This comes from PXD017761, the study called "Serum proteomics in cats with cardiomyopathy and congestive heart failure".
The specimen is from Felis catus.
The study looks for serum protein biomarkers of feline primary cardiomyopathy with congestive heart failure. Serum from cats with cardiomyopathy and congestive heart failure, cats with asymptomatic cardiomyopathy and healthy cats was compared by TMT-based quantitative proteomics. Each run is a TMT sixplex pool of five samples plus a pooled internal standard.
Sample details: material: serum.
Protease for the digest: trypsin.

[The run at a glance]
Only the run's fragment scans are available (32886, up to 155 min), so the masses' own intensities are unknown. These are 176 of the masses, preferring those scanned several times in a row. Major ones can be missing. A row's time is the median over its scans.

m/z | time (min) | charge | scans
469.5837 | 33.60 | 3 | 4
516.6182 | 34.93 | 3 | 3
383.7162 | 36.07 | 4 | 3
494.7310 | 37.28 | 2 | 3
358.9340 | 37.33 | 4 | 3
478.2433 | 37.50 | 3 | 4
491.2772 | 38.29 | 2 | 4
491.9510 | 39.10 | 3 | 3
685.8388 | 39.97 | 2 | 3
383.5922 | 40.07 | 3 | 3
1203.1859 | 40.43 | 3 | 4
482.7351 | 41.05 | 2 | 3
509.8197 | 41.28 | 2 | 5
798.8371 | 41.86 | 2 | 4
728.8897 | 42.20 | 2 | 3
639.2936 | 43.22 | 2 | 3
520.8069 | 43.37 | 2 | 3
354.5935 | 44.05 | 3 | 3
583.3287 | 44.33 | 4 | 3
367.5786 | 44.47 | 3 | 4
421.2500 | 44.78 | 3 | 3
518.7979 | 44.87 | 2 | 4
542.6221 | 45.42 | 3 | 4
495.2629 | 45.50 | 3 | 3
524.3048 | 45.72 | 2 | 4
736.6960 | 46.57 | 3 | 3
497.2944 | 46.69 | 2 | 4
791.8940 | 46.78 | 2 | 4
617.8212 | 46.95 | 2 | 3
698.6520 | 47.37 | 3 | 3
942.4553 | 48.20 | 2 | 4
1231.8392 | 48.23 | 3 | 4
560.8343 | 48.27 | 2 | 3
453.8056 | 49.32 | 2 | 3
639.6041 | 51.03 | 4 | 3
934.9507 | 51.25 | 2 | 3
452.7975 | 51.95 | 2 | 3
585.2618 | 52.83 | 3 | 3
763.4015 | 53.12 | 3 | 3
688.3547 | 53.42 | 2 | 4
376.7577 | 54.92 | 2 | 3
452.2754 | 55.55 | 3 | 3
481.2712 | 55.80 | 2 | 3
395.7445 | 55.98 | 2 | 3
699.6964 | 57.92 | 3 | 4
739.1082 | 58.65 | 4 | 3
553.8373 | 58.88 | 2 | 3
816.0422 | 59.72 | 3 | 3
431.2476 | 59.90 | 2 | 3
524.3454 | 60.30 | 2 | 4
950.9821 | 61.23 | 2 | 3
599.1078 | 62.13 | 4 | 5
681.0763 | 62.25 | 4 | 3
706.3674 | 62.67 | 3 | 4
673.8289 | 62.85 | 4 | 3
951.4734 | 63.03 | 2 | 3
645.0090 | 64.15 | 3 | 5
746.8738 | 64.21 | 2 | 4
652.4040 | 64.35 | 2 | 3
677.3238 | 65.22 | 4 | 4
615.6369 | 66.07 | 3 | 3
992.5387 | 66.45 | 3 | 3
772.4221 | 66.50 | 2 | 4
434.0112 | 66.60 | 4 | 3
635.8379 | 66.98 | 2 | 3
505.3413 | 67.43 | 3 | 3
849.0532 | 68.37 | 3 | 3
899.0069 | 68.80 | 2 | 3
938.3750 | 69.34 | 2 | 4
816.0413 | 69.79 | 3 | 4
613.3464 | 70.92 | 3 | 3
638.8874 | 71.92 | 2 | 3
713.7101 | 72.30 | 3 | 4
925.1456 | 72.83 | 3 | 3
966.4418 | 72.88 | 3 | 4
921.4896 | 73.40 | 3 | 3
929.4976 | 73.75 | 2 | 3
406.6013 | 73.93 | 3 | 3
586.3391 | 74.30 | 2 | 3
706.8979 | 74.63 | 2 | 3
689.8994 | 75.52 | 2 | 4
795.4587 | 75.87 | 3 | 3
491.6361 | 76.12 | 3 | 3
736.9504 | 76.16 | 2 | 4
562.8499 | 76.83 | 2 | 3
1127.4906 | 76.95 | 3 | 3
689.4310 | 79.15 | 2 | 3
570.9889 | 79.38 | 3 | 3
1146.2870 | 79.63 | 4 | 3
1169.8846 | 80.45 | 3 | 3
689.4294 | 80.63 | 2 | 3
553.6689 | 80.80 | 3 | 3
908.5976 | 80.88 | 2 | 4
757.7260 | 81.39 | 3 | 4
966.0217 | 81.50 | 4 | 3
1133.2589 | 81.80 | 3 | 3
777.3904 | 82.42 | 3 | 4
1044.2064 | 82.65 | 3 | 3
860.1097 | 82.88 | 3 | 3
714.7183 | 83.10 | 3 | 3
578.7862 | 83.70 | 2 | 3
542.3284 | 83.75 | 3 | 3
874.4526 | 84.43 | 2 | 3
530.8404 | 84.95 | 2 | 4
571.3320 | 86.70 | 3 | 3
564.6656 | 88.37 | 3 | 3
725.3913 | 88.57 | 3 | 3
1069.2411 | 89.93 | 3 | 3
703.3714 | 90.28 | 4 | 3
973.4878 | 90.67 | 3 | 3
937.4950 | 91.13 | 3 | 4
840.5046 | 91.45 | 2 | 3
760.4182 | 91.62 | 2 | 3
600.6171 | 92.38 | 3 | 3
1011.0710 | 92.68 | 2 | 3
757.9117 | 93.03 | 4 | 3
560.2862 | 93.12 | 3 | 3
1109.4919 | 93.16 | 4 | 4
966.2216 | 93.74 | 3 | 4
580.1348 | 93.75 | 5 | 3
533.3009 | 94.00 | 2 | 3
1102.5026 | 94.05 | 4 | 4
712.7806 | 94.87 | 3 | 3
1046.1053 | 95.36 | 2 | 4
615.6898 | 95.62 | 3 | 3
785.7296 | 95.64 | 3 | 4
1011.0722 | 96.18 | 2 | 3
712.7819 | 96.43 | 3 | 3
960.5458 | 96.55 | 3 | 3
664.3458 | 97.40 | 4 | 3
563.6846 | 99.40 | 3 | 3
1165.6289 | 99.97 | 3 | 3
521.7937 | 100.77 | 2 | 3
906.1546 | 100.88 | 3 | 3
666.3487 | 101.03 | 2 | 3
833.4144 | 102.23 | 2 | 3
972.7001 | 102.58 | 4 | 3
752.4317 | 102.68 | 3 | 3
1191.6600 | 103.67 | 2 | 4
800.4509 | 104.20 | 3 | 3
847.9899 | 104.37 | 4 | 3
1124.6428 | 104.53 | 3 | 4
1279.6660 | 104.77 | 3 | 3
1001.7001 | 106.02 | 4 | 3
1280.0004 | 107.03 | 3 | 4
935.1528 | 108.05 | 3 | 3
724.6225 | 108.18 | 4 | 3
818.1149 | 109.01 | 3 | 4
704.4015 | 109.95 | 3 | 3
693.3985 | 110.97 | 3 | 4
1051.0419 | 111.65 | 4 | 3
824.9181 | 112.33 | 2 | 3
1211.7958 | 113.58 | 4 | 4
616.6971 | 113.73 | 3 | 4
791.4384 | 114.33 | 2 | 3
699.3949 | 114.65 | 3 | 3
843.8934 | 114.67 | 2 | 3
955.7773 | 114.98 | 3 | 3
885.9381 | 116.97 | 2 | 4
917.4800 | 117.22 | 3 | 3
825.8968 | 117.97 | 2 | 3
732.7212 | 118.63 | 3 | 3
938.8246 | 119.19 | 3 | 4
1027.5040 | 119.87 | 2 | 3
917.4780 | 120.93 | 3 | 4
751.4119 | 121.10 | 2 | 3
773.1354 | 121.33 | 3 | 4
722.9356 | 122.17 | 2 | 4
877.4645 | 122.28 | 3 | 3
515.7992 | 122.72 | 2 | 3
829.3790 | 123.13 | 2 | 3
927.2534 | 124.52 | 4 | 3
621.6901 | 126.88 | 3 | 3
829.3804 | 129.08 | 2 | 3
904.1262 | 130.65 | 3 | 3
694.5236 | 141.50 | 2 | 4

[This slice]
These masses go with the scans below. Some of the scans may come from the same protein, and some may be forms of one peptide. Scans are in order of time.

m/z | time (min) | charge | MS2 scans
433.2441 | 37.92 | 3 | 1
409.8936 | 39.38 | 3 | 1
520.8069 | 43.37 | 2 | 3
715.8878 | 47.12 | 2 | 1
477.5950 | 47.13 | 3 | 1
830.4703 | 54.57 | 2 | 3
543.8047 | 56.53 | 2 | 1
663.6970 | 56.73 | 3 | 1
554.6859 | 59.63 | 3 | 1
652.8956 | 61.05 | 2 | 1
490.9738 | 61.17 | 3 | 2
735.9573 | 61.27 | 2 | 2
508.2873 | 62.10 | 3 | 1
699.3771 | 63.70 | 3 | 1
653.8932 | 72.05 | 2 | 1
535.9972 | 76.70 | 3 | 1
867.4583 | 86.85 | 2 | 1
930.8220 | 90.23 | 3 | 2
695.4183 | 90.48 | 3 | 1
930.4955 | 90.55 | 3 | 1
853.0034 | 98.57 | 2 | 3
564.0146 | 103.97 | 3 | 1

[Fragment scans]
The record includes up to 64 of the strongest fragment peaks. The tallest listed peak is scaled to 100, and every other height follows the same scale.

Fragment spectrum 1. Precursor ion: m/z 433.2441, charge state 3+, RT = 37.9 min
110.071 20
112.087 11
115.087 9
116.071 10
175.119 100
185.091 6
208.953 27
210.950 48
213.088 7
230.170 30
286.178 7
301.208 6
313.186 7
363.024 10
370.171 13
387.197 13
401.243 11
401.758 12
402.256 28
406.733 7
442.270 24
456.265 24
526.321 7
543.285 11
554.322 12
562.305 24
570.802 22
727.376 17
Interpretation: (tmt)-ANRPSGVPDR
Match probability: 99%
Fragment ions:
| m/z | ion |
|---|---|
| 175.119 | y1 |
| 230.170 | tag ion |
| 456.265 | b7^2 |
| 562.305 | b9^2 |
| 727.376 | y7 |
| 387.197 | y3 |
| 370.171 | y3-NH3 |
| 554.322 | b3-NH3 |
| 543.285 | y5 |
| 112.087 | R-NH3 immonium |
| 406.733 | b6^2 |
| 213.088 | int(PD) |
| 286.178 | b3^2 |
| 185.091 | int(PS) |
| 301.208 | b1 |

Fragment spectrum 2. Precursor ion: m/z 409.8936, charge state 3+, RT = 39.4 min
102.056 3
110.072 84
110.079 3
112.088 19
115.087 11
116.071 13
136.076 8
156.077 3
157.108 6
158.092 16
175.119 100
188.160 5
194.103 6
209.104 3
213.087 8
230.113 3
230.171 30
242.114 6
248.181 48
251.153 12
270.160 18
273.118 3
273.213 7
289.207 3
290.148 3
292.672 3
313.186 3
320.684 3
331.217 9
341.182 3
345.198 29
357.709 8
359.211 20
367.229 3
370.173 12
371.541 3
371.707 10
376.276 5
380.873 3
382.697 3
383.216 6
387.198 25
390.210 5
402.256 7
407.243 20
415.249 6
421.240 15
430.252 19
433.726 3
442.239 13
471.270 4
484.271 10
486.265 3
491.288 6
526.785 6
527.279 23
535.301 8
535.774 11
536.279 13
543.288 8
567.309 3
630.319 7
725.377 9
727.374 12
Interpretation: (tmt)-DRPSGVPDR
Match probability: 99%
Fragment ions:
| m/z | ion |
|---|---|
| 175.119 | y1 |
| 230.171 | tag ion |
| 345.198 | b1 |
| 387.198 | y3 |
| 527.279 | b8^2 |
| 112.088 | R-NH3 immonium |
| 158.092 | y1-NH3 |
| 421.240 | b6^2 |
| 442.239 | y8^2 |
| 727.374 | y7 |
| 251.153 | b2^2 |
| 370.173 | y3-NH3 |
| 484.271 | b2-NH3 |
| 371.707 | b5^2 |
| 725.377 | b5-NH3 |
| 213.087 | int(PD) |
| 543.288 | y5 |
| 630.319 | y6 |
| 194.103 | y3^2 |
| 157.108 | y1-H2O |
| 242.114 | int(PSG) |
| 290.148 | y2 |
| 273.118 | y2-NH3 |
| 341.182 | int(PSGV) |
| 486.265 | y4 |
| 433.726 | y8-NH3^2 |

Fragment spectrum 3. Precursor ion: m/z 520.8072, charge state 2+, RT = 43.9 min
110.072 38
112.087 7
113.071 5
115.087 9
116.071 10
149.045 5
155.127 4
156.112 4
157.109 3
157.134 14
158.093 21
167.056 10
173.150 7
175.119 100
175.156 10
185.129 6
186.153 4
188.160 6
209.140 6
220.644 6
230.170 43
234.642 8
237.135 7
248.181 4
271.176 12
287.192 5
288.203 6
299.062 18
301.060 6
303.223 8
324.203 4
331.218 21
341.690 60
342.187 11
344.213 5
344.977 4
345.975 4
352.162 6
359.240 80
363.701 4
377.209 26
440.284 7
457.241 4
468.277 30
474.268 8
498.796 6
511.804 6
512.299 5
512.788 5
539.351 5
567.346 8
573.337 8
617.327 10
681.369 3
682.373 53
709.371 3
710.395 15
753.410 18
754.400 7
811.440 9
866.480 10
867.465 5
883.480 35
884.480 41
Interpretation: (tmt)-THVDALR
Match probability: 99%
Fragment ions:
| m/z | ion |
|---|---|
| 175.119 | y1 |
| 359.240 | y3 |
| 341.690 | b4^2 |
| 682.373 | b4 |
| 230.170 | tag ion |
| 110.072 | H immonium |
| 468.277 | b2 |
| 377.209 | b5^2 |
| 331.218 | b1 |
| 158.093 | y1-NH3 |
| 753.410 | b5 |
| 710.395 | y6 |
| 157.134 | int(AL-CO) |
| 271.176 | y2-NH3 |
| 567.346 | b3 |
| 303.223 | a1 |
| 573.337 | y5 |
| 474.268 | y4 |
| 112.087 | R-NH3 immonium |
| 440.284 | a2 |
| 237.135 | int(HV) |
| 288.203 | y2 |
| 511.804 | p-H2O^2 |
| 352.162 | int(HVD) |
| 209.140 | int(HV-CO) |
| 185.129 | int(AL) |
| 539.351 | a3 |
| 512.299 | p-NH3^2 |
| 457.241 | y4-NH3 |
| 157.109 | y1-H2O |

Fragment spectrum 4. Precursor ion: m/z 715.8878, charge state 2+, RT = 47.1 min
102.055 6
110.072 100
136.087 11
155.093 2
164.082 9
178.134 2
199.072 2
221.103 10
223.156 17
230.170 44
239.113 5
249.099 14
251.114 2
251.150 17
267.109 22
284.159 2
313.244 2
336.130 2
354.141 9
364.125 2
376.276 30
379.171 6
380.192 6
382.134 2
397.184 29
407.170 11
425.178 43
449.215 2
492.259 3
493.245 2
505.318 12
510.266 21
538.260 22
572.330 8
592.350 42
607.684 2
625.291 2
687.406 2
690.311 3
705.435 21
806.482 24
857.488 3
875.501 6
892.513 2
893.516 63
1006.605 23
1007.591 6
Interpretation: ASEHLSTLSEK(tmt)
Match probability: 99%
Fragment ions:
| m/z | ion |
|---|---|
| 110.072 | H immonium |
| 893.516 | y6 |
| 230.170 | tag ion |
| 425.178 | b4 |
| 592.350 | y3 |
| 376.276 | y1 |
| 397.184 | a4 |
| 806.482 | y5 |
| 1006.605 | y7 |
| 267.109 | int(EH) |
| 538.260 | b5 |
| 510.266 | a5 |
| 705.435 | y4 |
| 251.150 | int(HL) |
| 223.156 | int(HL-CO) |
| 249.099 | int(EH-H2O) |
| 505.318 | y2 |
| 407.170 | b4-H2O |
| 354.141 | int(SEH) |
| 572.330 | y8^2 |
| 102.055 | E immonium |
| 380.192 | int(EHL) |
| 875.501 | y6-H2O |
| 239.113 | int(EH-CO) |
| 625.291 | b6 |
| 336.130 | int(SEH-H2O) |

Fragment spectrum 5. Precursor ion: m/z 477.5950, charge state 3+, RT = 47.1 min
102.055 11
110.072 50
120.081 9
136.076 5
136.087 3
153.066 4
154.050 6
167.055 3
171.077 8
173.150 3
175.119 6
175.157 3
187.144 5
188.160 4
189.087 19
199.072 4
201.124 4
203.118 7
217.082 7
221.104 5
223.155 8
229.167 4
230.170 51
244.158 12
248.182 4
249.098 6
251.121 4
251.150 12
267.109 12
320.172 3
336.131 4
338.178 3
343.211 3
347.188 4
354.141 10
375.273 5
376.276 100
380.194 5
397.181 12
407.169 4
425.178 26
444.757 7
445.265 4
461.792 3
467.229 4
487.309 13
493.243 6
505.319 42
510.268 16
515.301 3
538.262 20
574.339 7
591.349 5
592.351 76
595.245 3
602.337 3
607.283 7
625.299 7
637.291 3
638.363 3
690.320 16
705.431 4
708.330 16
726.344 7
Same neutral mass as scan 4, at another charge and at about the same time. Shared peaks include scan 4's b4, b5, b6, y1, y2, y3 and y4.
Interpretation: ASEHLSTLSEK(tmt)
Match probability: 99%
Fragment ions:
| m/z | ion |
|---|---|
| 376.276 | y1 |
| 592.351 | y3 |
| 230.170 | tag ion |
| 110.072 | H immonium |
| 505.319 | y2 |
| 425.178 | b4 |
| 538.262 | b5 |
| 189.087 | int(ST) |
| 708.330 | b7-H2O |
| 510.268 | a5 |
| 487.309 | y2-H2O |
| 397.181 | a4 |
| 244.158 | y2-H2O^2 |
| 267.109 | int(EH) |
| 251.150 | int(HL) |
| 102.055 | E immonium |
| 354.141 | int(SEH) |
| 171.077 | int(ST-H2O) |
| 223.155 | int(HL-CO) |
| 726.344 | b7 |
| 574.339 | y3-H2O |
| 607.283 | b6-H2O |
| 217.082 | int(SE) |
| 625.299 | b6 |
| 249.098 | int(EH-H2O) |
| 380.194 | int(EHL) |
| 407.169 | b4-H2O |
| 336.131 | int(SEH-H2O) |
| 201.124 | int(LS) |
| 199.072 | int(SE-H2O) |
| 705.431 | y4 |

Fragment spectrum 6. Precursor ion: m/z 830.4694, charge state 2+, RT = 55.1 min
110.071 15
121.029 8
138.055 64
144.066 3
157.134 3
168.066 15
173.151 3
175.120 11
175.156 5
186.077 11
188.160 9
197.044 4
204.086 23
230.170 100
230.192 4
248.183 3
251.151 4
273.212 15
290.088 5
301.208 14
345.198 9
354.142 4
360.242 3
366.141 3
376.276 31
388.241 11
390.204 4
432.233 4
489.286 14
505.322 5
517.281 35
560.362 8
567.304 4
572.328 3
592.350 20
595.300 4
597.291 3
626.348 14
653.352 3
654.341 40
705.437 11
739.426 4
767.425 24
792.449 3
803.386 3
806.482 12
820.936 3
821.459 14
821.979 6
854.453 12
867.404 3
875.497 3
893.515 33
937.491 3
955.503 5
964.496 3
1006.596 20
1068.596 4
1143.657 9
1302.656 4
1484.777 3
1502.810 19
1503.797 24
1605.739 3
Against scan 5, the neutral mass is about 229.16 Da heavier. Recurring here: scan 5's y1, y2, y3 and y4. Moved by the same mass: scan 5's b4 to 654.341, b5 to 767.425, b6 to 854.453, b7 to 955.503.
Interpretation: (tmt)-ASEHLSTLSEK(tmt)
Match probability: 99%
Fragment ions:
| m/z | ion |
|---|---|
| 230.170 | tag ion |
| 654.341 | b4 |
| 517.281 | b3 |
| 893.515 | y6 |
| 376.276 | y1 |
| 767.425 | b5 |
| 592.350 | y3 |
| 1006.596 | y7 |
| 110.071 | H immonium |
| 273.212 | a1 |
| 489.286 | a3 |
| 301.208 | b1 |
| 626.348 | a4 |
| 821.459 | p-H2O^2 |
| 806.482 | y5 |
| 854.453 | b6 |
| 388.241 | b2 |
| 705.437 | y4 |
| 1143.657 | y8 |
| 955.503 | b7 |
| 505.322 | y2 |
| 739.426 | a5 |
| 1068.596 | b8 |
| 251.151 | int(HL) |
| 354.142 | int(SEH) |
| 937.491 | b7-H2O |
| 875.497 | y6-H2O |
| 360.242 | a2 |
| 572.328 | y8^2 |

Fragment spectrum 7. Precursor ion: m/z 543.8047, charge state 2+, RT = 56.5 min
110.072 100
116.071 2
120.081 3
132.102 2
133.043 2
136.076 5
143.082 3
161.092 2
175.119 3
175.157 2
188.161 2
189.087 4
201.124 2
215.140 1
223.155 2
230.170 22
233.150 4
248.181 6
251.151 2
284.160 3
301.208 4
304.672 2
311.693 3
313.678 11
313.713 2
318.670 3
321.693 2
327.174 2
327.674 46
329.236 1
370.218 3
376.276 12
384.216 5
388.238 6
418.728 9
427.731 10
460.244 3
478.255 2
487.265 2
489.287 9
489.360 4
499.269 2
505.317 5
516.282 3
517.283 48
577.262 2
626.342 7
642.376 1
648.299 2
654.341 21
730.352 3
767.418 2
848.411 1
Relative to scan 6, this peptide measures about 573.33 Da lighter. Shared peaks include scan 6's b1, b2, b3, b4 and b5. Moved by the same mass: that scan's y4 to 132.102 (y1 here), y5 to 233.150 (y2 here).
Interpretation: (tmt)-ASEHLSTL
Match probability: 99%
Fragment ions:
| m/z | ion |
|---|---|
| 110.072 | H immonium |
| 517.283 | b3 |
| 327.674 | b4^2 |
| 230.170 | tag ion |
| 654.341 | b4 |
| 427.731 | b6^2 |
| 489.287 | a3 |
| 418.728 | b6-H2O^2 |
| 626.342 | a4 |
| 388.238 | b2 |
| 384.216 | b5^2 |
| 189.087 | int(ST) |
| 233.150 | y2 |
| 301.208 | b1 |
| 318.670 | b4-H2O^2 |
| 478.255 | b7^2 |
| 223.155 | int(HL-CO) |
| 251.151 | int(HL) |
| 161.092 | int(ST-CO) |
| 201.124 | int(LS) |
| 132.102 | y1 |
| 767.418 | b5 |
| 499.269 | b3-H2O |
| 215.140 | y2-H2O |

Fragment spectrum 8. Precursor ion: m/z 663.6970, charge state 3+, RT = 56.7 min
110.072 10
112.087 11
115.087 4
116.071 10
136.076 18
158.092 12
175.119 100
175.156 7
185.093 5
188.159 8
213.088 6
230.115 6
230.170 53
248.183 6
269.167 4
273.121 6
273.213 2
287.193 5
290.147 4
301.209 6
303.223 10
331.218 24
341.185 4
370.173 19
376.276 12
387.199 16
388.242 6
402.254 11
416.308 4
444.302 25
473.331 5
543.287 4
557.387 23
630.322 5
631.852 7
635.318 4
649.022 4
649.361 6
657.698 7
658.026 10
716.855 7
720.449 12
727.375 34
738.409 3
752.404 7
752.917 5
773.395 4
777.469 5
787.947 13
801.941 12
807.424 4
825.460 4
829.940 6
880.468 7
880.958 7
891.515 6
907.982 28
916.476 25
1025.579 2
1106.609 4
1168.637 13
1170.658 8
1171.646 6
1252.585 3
Relative to scan 1, the neutral mass is about 691.36 Da heavier. Shared peaks include that scan's y1, y3, y5 and y7. Shifted by that mass, divided by the ion's charge: scan 1's b3^2 to 631.852 (b9^2 here), b6^2 to 752.404 (b12^2 here), b7^2 to 801.941 (b13^2 here), b9^2 to 907.982 (b15^2 here).
Interpretation: (tmt)-TIIYSNANRPSGVPDR
Match probability: 99%
Fragment ions:
| m/z | ion |
|---|---|
| 175.119 | y1 |
| 230.170 | tag ion |
| 727.375 | y7 |
| 907.982 | b15^2 |
| 444.302 | b2 |
| 331.218 | b1 |
| 557.387 | b3 |
| 370.173 | y3-NH3 |
| 136.076 | Y immonium |
| 387.199 | y3 |
| 720.449 | b4 |
| 158.092 | y1-NH3 |
| 801.941 | b13^2 |
| 112.087 | R-NH3 immonium |
| 658.026 | p-NH3^3 |
| 303.223 | a1 |
| 657.698 | p-H2O^3 |
| 631.852 | b9^2 |
| 752.404 | b12^2 |
| 716.855 | y13^2 |
| 273.121 | y2-NH3 |
| 213.088 | int(PD) |
| 829.940 | y15^2 |
| 630.322 | y6 |
| 185.093 | int(PS) |
| 416.308 | a2 |
| 773.395 | y14^2 |
| 635.318 | y12^2 |
| 543.287 | y5 |
| 290.147 | y2 |
| 341.185 | int(PSGV) |
| 1106.609 | b8 |

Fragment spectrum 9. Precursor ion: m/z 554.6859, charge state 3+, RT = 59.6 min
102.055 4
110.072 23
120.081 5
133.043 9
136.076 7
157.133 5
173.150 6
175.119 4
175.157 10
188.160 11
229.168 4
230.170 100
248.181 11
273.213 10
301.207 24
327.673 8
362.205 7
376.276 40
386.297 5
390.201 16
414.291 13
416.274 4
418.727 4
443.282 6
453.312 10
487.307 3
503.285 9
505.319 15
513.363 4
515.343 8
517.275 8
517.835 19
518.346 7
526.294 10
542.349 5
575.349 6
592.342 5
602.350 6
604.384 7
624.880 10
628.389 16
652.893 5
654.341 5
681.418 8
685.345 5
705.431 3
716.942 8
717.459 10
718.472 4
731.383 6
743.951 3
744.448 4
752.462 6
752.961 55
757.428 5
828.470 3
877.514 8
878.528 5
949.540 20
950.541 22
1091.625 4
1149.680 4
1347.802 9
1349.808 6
Interpretation: (tmt)-AIVDEATK(tmt)K(tmt)
Match probability: 99%
Fragment ions:
| m/z | ion |
|---|---|
| 230.170 | tag ion |
| 376.276 | y1 |
| 301.207 | b1 |
| 517.835 | y5^2 |
| 628.389 | b4 |
| 414.291 | b2 |
| 273.213 | a1 |
| 453.312 | y4^2 |
| 624.880 | y7^2 |
| 681.418 | y8^2 |
| 575.349 | y6^2 |
| 757.428 | b5 |
| 386.297 | a2 |
| 102.055 | E immonium |
| 513.363 | b3 |
| 1149.680 | y6 |
| 828.470 | b6 |

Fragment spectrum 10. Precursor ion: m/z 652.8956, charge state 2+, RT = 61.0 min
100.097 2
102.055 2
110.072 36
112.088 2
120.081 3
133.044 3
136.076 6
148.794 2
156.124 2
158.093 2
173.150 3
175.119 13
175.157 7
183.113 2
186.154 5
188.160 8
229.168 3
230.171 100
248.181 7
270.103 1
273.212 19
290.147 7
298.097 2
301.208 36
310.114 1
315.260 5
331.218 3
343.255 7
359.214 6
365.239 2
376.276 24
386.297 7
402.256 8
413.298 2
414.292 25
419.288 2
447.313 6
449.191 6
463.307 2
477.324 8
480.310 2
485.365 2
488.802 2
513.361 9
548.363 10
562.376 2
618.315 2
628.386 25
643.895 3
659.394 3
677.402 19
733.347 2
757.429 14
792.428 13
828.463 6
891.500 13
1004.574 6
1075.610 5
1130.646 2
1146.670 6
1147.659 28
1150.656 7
Relative to scan 9, this peptide measures about 357.26 Da lighter. Recurring here: scan 9's b1, b2, b3, b4, b5, b6 and y1. Moved by the same mass: scan 9's y6 to 792.428 (y5 here).
Interpretation: (tmt)-AIVDEATK(tmt)
Match probability: 99%
Fragment ions:
| m/z | ion |
|---|---|
| 230.171 | tag ion |
| 301.208 | b1 |
| 414.292 | b2 |
| 628.386 | b4 |
| 376.276 | y1 |
| 677.402 | y4 |
| 273.212 | a1 |
| 757.429 | b5 |
| 891.500 | y6 |
| 792.428 | y5 |
| 548.363 | y3 |
| 513.361 | b3 |
| 477.324 | y2 |
| 386.297 | a2 |
| 828.463 | b6 |
| 1004.574 | y7 |
| 643.895 | p-H2O^2 |
| 659.394 | y4-H2O |
| 102.055 | E immonium |
| 485.365 | a3 |

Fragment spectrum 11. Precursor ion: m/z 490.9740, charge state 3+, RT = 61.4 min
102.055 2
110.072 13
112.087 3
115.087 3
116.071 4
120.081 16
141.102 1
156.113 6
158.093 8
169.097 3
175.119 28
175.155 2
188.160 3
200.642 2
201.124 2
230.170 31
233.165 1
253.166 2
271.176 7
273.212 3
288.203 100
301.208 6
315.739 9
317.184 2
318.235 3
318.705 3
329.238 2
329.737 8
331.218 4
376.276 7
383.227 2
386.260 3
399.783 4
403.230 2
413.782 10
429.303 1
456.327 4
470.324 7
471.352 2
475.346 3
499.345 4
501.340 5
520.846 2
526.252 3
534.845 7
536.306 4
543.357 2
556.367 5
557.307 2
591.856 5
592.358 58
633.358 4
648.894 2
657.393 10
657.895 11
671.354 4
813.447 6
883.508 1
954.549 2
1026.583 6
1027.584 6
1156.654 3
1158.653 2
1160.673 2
Interpretation: (tmt)-AK(tmt)PALEDLR
Match probability: 99%
Fragment ions:
| m/z | ion |
|---|---|
| 288.203 | y2 |
| 592.358 | b7^2 |
| 230.170 | tag ion |
| 175.119 | y1 |
| 413.782 | b4^2 |
| 329.737 | b2^2 |
| 158.093 | y1-NH3 |
| 534.845 | b6^2 |
| 271.176 | y2-NH3 |
| 470.324 | b5^2 |
| 813.447 | y7 |
| 301.208 | b1 |
| 273.212 | a1 |
| 112.087 | R-NH3 immonium |
| 526.252 | int(PALED) |
| 169.097 | int(PA) |
| 102.055 | E immonium |
| 403.230 | y3 |
| 141.102 | int(PA-CO) |

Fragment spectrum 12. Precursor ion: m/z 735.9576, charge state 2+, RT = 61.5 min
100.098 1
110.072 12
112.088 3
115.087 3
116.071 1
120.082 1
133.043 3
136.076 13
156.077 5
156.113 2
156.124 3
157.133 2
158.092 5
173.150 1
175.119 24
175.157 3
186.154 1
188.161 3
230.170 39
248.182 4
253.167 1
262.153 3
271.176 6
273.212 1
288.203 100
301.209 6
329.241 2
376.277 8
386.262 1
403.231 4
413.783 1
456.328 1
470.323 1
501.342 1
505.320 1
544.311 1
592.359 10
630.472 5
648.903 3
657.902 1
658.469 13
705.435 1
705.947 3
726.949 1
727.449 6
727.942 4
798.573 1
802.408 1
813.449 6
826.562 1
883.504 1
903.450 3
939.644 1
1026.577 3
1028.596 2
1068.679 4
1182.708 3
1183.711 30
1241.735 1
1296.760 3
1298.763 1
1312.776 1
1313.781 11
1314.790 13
The same neutral mass as scan 11, at another charge and at about the same time. Shared peaks include that scan's b1, b4^2, b5^2, b7^2, y1, y2, y3 and y7.
Interpretation: (tmt)-AK(tmt)PALEDLR
Match probability: 99%
Fragment ions:
| m/z | ion |
|---|---|
| 288.203 | y2 |
| 230.170 | tag ion |
| 1183.711 | b7 |
| 175.119 | y1 |
| 658.469 | b2 |
| 592.359 | b7^2 |
| 271.176 | y2-NH3 |
| 727.449 | p-NH3^2 |
| 813.449 | y7 |
| 301.209 | b1 |
| 158.092 | y1-NH3 |
| 630.472 | a2 |
| 403.231 | y3 |
| 1068.679 | b6 |
| 112.088 | R-NH3 immonium |
| 648.903 | b8^2 |
| 470.323 | b5^2 |
| 826.562 | b4 |
| 726.949 | p-H2O^2 |
| 413.783 | b4^2 |
| 939.644 | b5 |
| 273.212 | a1 |

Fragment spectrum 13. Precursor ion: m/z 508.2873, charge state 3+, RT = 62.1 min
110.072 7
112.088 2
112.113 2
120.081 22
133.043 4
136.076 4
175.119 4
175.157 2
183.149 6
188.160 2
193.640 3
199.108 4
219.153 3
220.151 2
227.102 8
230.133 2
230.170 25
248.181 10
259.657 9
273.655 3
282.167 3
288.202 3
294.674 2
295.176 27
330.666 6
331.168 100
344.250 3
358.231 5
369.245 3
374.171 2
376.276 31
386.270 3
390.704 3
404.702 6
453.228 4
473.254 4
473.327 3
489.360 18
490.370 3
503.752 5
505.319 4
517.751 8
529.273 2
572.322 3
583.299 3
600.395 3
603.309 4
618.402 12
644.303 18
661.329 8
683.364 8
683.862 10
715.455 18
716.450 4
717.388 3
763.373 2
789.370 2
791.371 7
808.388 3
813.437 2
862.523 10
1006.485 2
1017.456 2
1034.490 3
Interpretation: (tmt)-RC(cam)DFPEIK(tmt)
Match probability: 99%
Fragment ions:
| m/z | ion |
|---|---|
| 331.168 | b3^2 |
| 376.276 | y1 |
| 230.170 | tag ion |
| 120.081 | F immonium |
| 715.455 | y4 |
| 644.303 | b3-NH3 |
| 489.360 | y2 |
| 618.402 | y3 |
| 862.523 | y5 |
| 661.329 | b3 |
| 517.751 | b6^2 |
| 227.102 | int(PE) |
| 791.371 | b4-NH3 |
| 404.702 | b4^2 |
| 358.231 | y4^2 |
| 199.108 | int(PE-CO) |
| 453.228 | b5^2 |
| 133.043 | C(cam) immonium |
| 273.655 | b2^2 |
| 193.640 | b1^2 |
| 1034.490 | b6 |
| 600.395 | y3-H2O |
| 386.270 | b1 |
| 529.273 | b2-NH3 |
| 112.088 | R-NH3 immonium |
| 374.171 | int(FPE) |

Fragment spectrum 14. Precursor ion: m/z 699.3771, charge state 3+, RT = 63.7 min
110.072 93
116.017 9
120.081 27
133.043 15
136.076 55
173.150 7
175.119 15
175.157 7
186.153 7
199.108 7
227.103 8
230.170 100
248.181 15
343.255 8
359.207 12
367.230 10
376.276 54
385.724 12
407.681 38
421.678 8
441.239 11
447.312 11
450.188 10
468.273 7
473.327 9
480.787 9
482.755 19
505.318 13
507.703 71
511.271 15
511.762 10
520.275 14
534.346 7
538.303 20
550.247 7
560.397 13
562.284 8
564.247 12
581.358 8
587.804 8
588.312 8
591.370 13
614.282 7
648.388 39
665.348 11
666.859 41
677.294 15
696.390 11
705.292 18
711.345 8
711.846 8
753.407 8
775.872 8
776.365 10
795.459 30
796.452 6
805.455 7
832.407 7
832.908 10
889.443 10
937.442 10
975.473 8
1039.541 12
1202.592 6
Interpretation: (tmt)-LSSYGSGSAYVFGGGTK(tmt)
Match probability: 99%
Fragment ions:
| m/z | ion |
|---|---|
| 230.170 | tag ion |
| 136.076 | Y immonium |
| 376.276 | y1 |
| 648.388 | y5 |
| 795.459 | y6 |
| 120.081 | F immonium |
| 591.370 | y4 |
| 343.255 | b1 |
| 534.346 | y3 |
| 1202.592 | b10 |

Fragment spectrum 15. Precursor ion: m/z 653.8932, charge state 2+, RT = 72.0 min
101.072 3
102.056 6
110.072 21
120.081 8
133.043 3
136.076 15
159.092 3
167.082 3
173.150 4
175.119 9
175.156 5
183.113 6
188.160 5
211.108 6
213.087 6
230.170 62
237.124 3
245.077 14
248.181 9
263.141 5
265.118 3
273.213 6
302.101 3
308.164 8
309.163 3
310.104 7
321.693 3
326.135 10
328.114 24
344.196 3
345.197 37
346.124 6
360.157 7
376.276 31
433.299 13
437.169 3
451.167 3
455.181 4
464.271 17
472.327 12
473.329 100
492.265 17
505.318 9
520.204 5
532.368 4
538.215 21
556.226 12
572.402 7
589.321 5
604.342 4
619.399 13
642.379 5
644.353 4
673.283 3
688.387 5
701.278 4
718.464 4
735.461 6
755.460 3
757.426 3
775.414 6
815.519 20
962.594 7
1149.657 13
Interpretation: (tmt)-DFPVSVGK(tmt)
Match probability: 99%
Fragment ions:
| m/z | ion |
|---|---|
| 230.170 | tag ion |
| 345.197 | b1 |
| 376.276 | y1 |
| 815.519 | y6 |
| 492.265 | b2 |
| 464.271 | a2 |
| 433.299 | y2 |
| 619.399 | y4 |
| 120.081 | F immonium |
| 962.594 | y7 |
| 775.414 | b5 |
| 688.387 | b4 |
| 589.321 | b3 |
| 532.368 | y3 |
| 718.464 | y5 |
| 344.196 | int(FPV) |

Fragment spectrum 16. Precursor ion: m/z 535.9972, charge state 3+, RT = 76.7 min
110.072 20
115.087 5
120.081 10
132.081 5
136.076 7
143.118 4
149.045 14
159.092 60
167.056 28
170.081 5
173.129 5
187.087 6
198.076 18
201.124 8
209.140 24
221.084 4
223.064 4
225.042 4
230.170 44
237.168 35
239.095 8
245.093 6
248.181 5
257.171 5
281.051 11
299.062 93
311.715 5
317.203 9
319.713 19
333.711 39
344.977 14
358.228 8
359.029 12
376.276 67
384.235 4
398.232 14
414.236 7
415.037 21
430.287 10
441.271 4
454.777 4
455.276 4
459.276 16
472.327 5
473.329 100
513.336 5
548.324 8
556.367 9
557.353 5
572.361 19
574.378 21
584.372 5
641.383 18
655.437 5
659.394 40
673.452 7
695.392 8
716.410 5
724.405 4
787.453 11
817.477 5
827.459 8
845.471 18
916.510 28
Interpretation: unidentified

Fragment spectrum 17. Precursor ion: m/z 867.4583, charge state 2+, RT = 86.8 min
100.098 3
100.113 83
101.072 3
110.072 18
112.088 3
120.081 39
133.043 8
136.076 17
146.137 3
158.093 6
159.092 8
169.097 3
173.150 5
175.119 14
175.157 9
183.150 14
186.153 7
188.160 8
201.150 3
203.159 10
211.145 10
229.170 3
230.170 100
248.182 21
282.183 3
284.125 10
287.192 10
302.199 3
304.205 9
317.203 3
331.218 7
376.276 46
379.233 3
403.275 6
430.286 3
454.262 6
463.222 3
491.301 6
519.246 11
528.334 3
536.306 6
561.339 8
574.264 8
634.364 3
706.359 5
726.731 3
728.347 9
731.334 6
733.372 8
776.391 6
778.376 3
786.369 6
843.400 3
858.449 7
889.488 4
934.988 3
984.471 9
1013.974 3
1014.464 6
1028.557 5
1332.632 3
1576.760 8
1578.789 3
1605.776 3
Interpretation: (tmt)-GPMFNLLPDETNR selected as M+1
Match probability: 45%
Fragment ions:
| m/z | ion |
|---|---|
| 230.170 | tag ion |
| 120.081 | F immonium |
| 175.119 | y1 |
| 519.246 | y4 |
| 287.192 | b1 |
| 858.449 | p-NH3^2 |
| 776.391 | b5 |
| 731.334 | y6 |
| 158.093 | y1-NH3 |
| 889.488 | b6 |
| 112.088 | R-NH3 immonium |
| 1332.632 | y11-NH3 |

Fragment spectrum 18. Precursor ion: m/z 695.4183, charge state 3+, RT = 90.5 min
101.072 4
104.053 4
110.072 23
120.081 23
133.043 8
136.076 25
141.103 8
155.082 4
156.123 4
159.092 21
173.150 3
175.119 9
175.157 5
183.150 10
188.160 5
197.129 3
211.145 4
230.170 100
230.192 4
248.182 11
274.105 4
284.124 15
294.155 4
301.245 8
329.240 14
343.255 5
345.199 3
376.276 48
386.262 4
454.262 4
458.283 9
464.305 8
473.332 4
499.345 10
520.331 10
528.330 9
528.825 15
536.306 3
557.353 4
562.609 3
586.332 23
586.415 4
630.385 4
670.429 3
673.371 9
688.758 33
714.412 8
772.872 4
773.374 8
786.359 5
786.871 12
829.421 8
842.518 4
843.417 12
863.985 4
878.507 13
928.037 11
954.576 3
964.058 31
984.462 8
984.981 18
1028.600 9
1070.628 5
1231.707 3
Interpretation: (tmt)-VGLMAIVDEATK(tmt)K(tmt), carrying a sodium ion in place of a proton (+21.982 Da) at an undetermined site
Match probability: 90%
Fragment ions:
| m/z | ion |
|---|---|
| 230.170 | tag ion |
| 376.276 | y1 |
| 586.332 | y6^2 |
| 528.825 | y5^2 |
| 329.240 | b1 |
| 878.507 | y12^2 |
| 499.345 | b3 |
| 1028.600 | b8 |
| 301.245 | a1 |
| 386.262 | b2 |
| 630.385 | b4 |
| 104.053 | M immonium |

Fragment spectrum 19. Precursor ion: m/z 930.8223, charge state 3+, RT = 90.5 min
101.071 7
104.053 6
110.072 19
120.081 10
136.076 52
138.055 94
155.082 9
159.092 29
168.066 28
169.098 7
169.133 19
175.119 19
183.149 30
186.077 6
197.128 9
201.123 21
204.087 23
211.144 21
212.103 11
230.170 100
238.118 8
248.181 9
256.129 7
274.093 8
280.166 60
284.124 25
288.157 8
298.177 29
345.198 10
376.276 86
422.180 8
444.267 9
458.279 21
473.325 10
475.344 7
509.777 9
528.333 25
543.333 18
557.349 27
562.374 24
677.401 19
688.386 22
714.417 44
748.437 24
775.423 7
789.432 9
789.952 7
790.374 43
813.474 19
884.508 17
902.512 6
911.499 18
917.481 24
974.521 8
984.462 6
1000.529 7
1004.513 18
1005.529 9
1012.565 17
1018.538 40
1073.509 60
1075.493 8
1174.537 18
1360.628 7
Interpretation: (tmt)-DIVMTQTPLSLSVTPGEPASISC(cam)R selected as M+2
Match probability: 90%
Fragment ions:
| m/z | ion |
|---|---|
| 230.170 | tag ion |
| 280.166 | int(PLS-H2O) |
| 1073.509 | y10 |
| 790.374 | y7 |
| 1018.538 | b7 |
| 298.177 | int(PLS) |
| 557.349 | b3 |
| 284.124 | int(PGE) |
| 917.481 | b6 |
| 688.386 | b4 |
| 458.279 | b2 |
| 175.119 | y1 |
| 1174.537 | y11 |
| 345.198 | b1 |
| 789.432 | b5 |
| 422.180 | y3 |
| 238.118 | int(TPG-H2O) |
| 256.129 | int(TPG) |
| 1000.529 | y19^2 |
| 1360.628 | y13 |
| 101.071 | Q immonium |
| 104.053 | M immonium |

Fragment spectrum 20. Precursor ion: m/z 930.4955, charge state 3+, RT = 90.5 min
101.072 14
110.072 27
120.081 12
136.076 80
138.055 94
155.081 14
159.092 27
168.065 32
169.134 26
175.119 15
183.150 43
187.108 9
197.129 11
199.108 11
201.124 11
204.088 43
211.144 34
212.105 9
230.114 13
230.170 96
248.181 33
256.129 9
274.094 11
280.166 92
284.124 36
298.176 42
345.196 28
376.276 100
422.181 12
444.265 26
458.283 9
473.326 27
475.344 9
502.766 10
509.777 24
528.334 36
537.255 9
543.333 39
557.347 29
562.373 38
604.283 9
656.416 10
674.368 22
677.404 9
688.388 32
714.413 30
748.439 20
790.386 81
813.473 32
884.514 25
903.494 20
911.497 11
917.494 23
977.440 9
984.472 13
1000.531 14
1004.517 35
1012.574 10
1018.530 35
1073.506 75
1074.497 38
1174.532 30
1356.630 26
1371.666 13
Interpretation: (tmt)-GLQWLAYISTGGHTYYADSVK(tmt) selected as M+1
Match probability: 90%
Fragment ions:
| m/z | ion |
|---|---|
| 376.276 | y1 |
| 230.170 | tag ion |
| 136.076 | Y immonium |
| 562.373 | y3 |
| 528.334 | b3 |
| 714.413 | b4 |
| 110.072 | H immonium |
| 159.092 | W immonium |
| 748.439 | y5 |
| 101.072 | Q immonium |
| 911.497 | y6 |
| 677.404 | y4 |
| 475.344 | y2 |
Probably mixed in: (tmt)-DIVMTQTPLSLSVTPGEPASISC(cam)R (3+), giving y1 175.119, y3 422.181, b2 458.283, b3 557.347, b4 688.388, y7 790.386, b6 917.494, y10 1073.506

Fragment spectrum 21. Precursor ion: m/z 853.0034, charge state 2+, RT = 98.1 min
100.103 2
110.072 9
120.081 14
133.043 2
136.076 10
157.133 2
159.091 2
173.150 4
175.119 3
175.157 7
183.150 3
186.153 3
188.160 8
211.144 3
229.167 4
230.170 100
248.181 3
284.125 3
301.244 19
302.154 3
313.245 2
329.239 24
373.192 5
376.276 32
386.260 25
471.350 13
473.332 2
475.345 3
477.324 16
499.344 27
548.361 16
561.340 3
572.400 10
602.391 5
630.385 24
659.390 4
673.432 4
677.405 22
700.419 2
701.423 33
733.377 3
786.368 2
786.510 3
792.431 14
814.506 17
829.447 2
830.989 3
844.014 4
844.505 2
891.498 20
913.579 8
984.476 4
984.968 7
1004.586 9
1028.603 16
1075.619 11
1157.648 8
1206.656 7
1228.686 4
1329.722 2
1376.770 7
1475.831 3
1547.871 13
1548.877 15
Compared with scan 10, this peptide measures about 400.22 Da heavier. Shared peaks include scan 10's y1, y2, y3, y4, y5, y6 and y7. Shifted by that mass: that scan's b1 to 701.423 (b5 here), b2 to 814.506 (b6 here), b3 to 913.579 (b7 here), b4 to 1028.603 (b8 here), b5 to 1157.648 (b9 here).
Interpretation: (tmt)-VGLMAIVDEATK(tmt)
Match probability: 99%
Fragment ions:
| m/z | ion |
|---|---|
| 230.170 | tag ion |
| 701.423 | b5 |
| 376.276 | y1 |
| 499.344 | b3 |
| 386.260 | b2 |
| 329.239 | b1 |
| 630.385 | b4 |
| 677.405 | y4 |
| 891.498 | y6 |
| 301.244 | a1 |
| 814.506 | b6 |
| 1028.603 | b8 |
| 477.324 | y2 |
| 548.361 | y3 |
| 792.431 | y5 |
| 471.350 | a3 |
| 1075.619 | y8 |
| 1004.586 | y7 |
| 913.579 | b7 |
| 1157.648 | b9 |
| 1376.770 | y11 |
| 1206.656 | y9 |
| 602.391 | a4 |
| 373.192 | int(GLMA) |
| 1228.686 | b10 |
| 659.390 | y4-H2O |
| 673.432 | a5 |
| 302.154 | int(GLM) |
| 786.510 | a6 |
| 1329.722 | b11 |

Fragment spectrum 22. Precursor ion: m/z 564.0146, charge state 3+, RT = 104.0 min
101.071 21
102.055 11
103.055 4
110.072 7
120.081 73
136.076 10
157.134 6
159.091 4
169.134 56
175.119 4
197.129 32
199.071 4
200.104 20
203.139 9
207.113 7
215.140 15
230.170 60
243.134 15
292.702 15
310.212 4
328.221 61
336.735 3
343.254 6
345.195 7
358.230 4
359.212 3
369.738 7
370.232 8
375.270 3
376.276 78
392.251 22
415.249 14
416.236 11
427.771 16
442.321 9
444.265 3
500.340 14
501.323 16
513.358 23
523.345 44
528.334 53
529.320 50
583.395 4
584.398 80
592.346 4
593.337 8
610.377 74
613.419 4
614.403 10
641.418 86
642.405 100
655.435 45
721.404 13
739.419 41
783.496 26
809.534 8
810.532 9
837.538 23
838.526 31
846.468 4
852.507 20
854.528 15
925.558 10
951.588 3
Interpretation: (tmt)-Q(deam)GLLPVLESFK(tmt)
Match probability: 50%
Other candidates: (tmt)-QGLLPVLESFK(tmt) selected as M+1 - 45%
Either deamidation, or the instrument picked a heavier isotope.
Fragment ions, assuming the first:
| m/z | ion |
|---|---|
| 642.405 | b4 |
| 376.276 | y1 |
| 610.377 | y3 |
| 120.081 | F immonium |
| 230.170 | tag ion |
| 529.320 | b3 |
| 523.345 | y2 |
| 739.419 | y4 |
| 838.526 | b6 |
| 852.507 | y5 |
| 501.323 | a3 |
| 721.404 | y4-H2O |
| 416.236 | b2 |
| 102.055 | E immonium |
| 810.532 | a6 |
| 310.212 | int(LPV) |
| 359.212 | b1 |

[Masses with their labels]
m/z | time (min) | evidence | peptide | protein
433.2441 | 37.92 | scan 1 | (tmt)-ANRPSGVPDR | Ig lambda variable (A0A291NH85)
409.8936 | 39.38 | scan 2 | (tmt)-DRPSGVPDR | Ig lambda variable (A0A291NHD4)
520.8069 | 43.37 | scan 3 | (tmt)-THVDALR | APOA1
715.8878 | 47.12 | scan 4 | ASEHLSTLSEK(tmt) | APOA1
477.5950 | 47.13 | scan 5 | ASEHLSTLSEK(tmt) | APOA1
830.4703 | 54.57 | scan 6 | (tmt)-ASEHLSTLSEK(tmt) | APOA1
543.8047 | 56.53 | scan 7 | (tmt)-ASEHLSTL | APOA1
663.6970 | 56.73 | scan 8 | (tmt)-TIIYSNANRPSGVPDR | Ig lambda variable (A0A291NH85)
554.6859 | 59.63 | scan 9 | (tmt)-AIVDEATK(tmt)K(tmt) | APOA1
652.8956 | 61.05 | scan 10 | (tmt)-AIVDEATK(tmt) | APOA1
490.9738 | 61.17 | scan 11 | (tmt)-AK(tmt)PALEDLR | APOA1
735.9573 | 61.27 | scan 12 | (tmt)-AK(tmt)PALEDLR | APOA1
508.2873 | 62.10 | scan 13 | (tmt)-RC(cam)DFPEIK(tmt) | Sushi domain-containing protein (A0ABI7ZLC8)
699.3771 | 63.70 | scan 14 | (tmt)-LSSYGSGSAYVFGGGTK(tmt) | Ig lambda variable (A0A291NHD4)
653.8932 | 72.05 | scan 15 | (tmt)-DFPVSVGK(tmt) | Sushi domain-containing protein (A0ABI7ZLC8)
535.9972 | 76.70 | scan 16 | unknown | -
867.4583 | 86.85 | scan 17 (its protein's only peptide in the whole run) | (tmt)-GPMFNLLPDETNR selected as M+1 (only a guess) | SRGN, if the peptide is right (rests on one peptide)
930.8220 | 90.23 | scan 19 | (tmt)-DIVMTQTPLSLSVTPGEPASISC(cam)R selected as M+2 | -
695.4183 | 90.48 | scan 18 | (tmt)-VGLMAIVDEATK(tmt)K(tmt) with a sodium ion in place of a proton (+21.982 Da) (unlocalised) | APOA1
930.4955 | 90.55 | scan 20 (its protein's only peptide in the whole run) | (tmt)-GLQWLAYISTGGHTYYADSVK(tmt) selected as M+1 | IgH variable region (A0A291NGT6) (rests on one peptide)
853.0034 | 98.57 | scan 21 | (tmt)-VGLMAIVDEATK(tmt) | APOA1
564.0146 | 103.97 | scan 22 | (tmt)-Q(deam)GLLPVLESFK(tmt) (uncertain) | APOA1

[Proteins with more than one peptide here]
- Scans 1 and 8: 2 peptides of Ig lambda variable (A0A291NH85). These scans cover residues 61-76 of its 185 residues.
- Scans 2 and 14: 2 peptides of Ig lambda variable (A0A291NHD4). These scans cover residues 68-76 and 104-120 of its 186 residues.
- Scans 3, 4, 5, 6, 7, 9, 10, 11, 12, 18, 21 and 22: 9 peptides of Apolipoprotein A-I (APOA1, A0ABI7YH13). These scans cover residues 227-233 and 269-312 of its 316 residues.
- Scans 13 and 15: 2 peptides of Sushi domain-containing protein (A0ABI7ZLC8). These scans cover residues 14-21 and 34-41 of its 223 residues.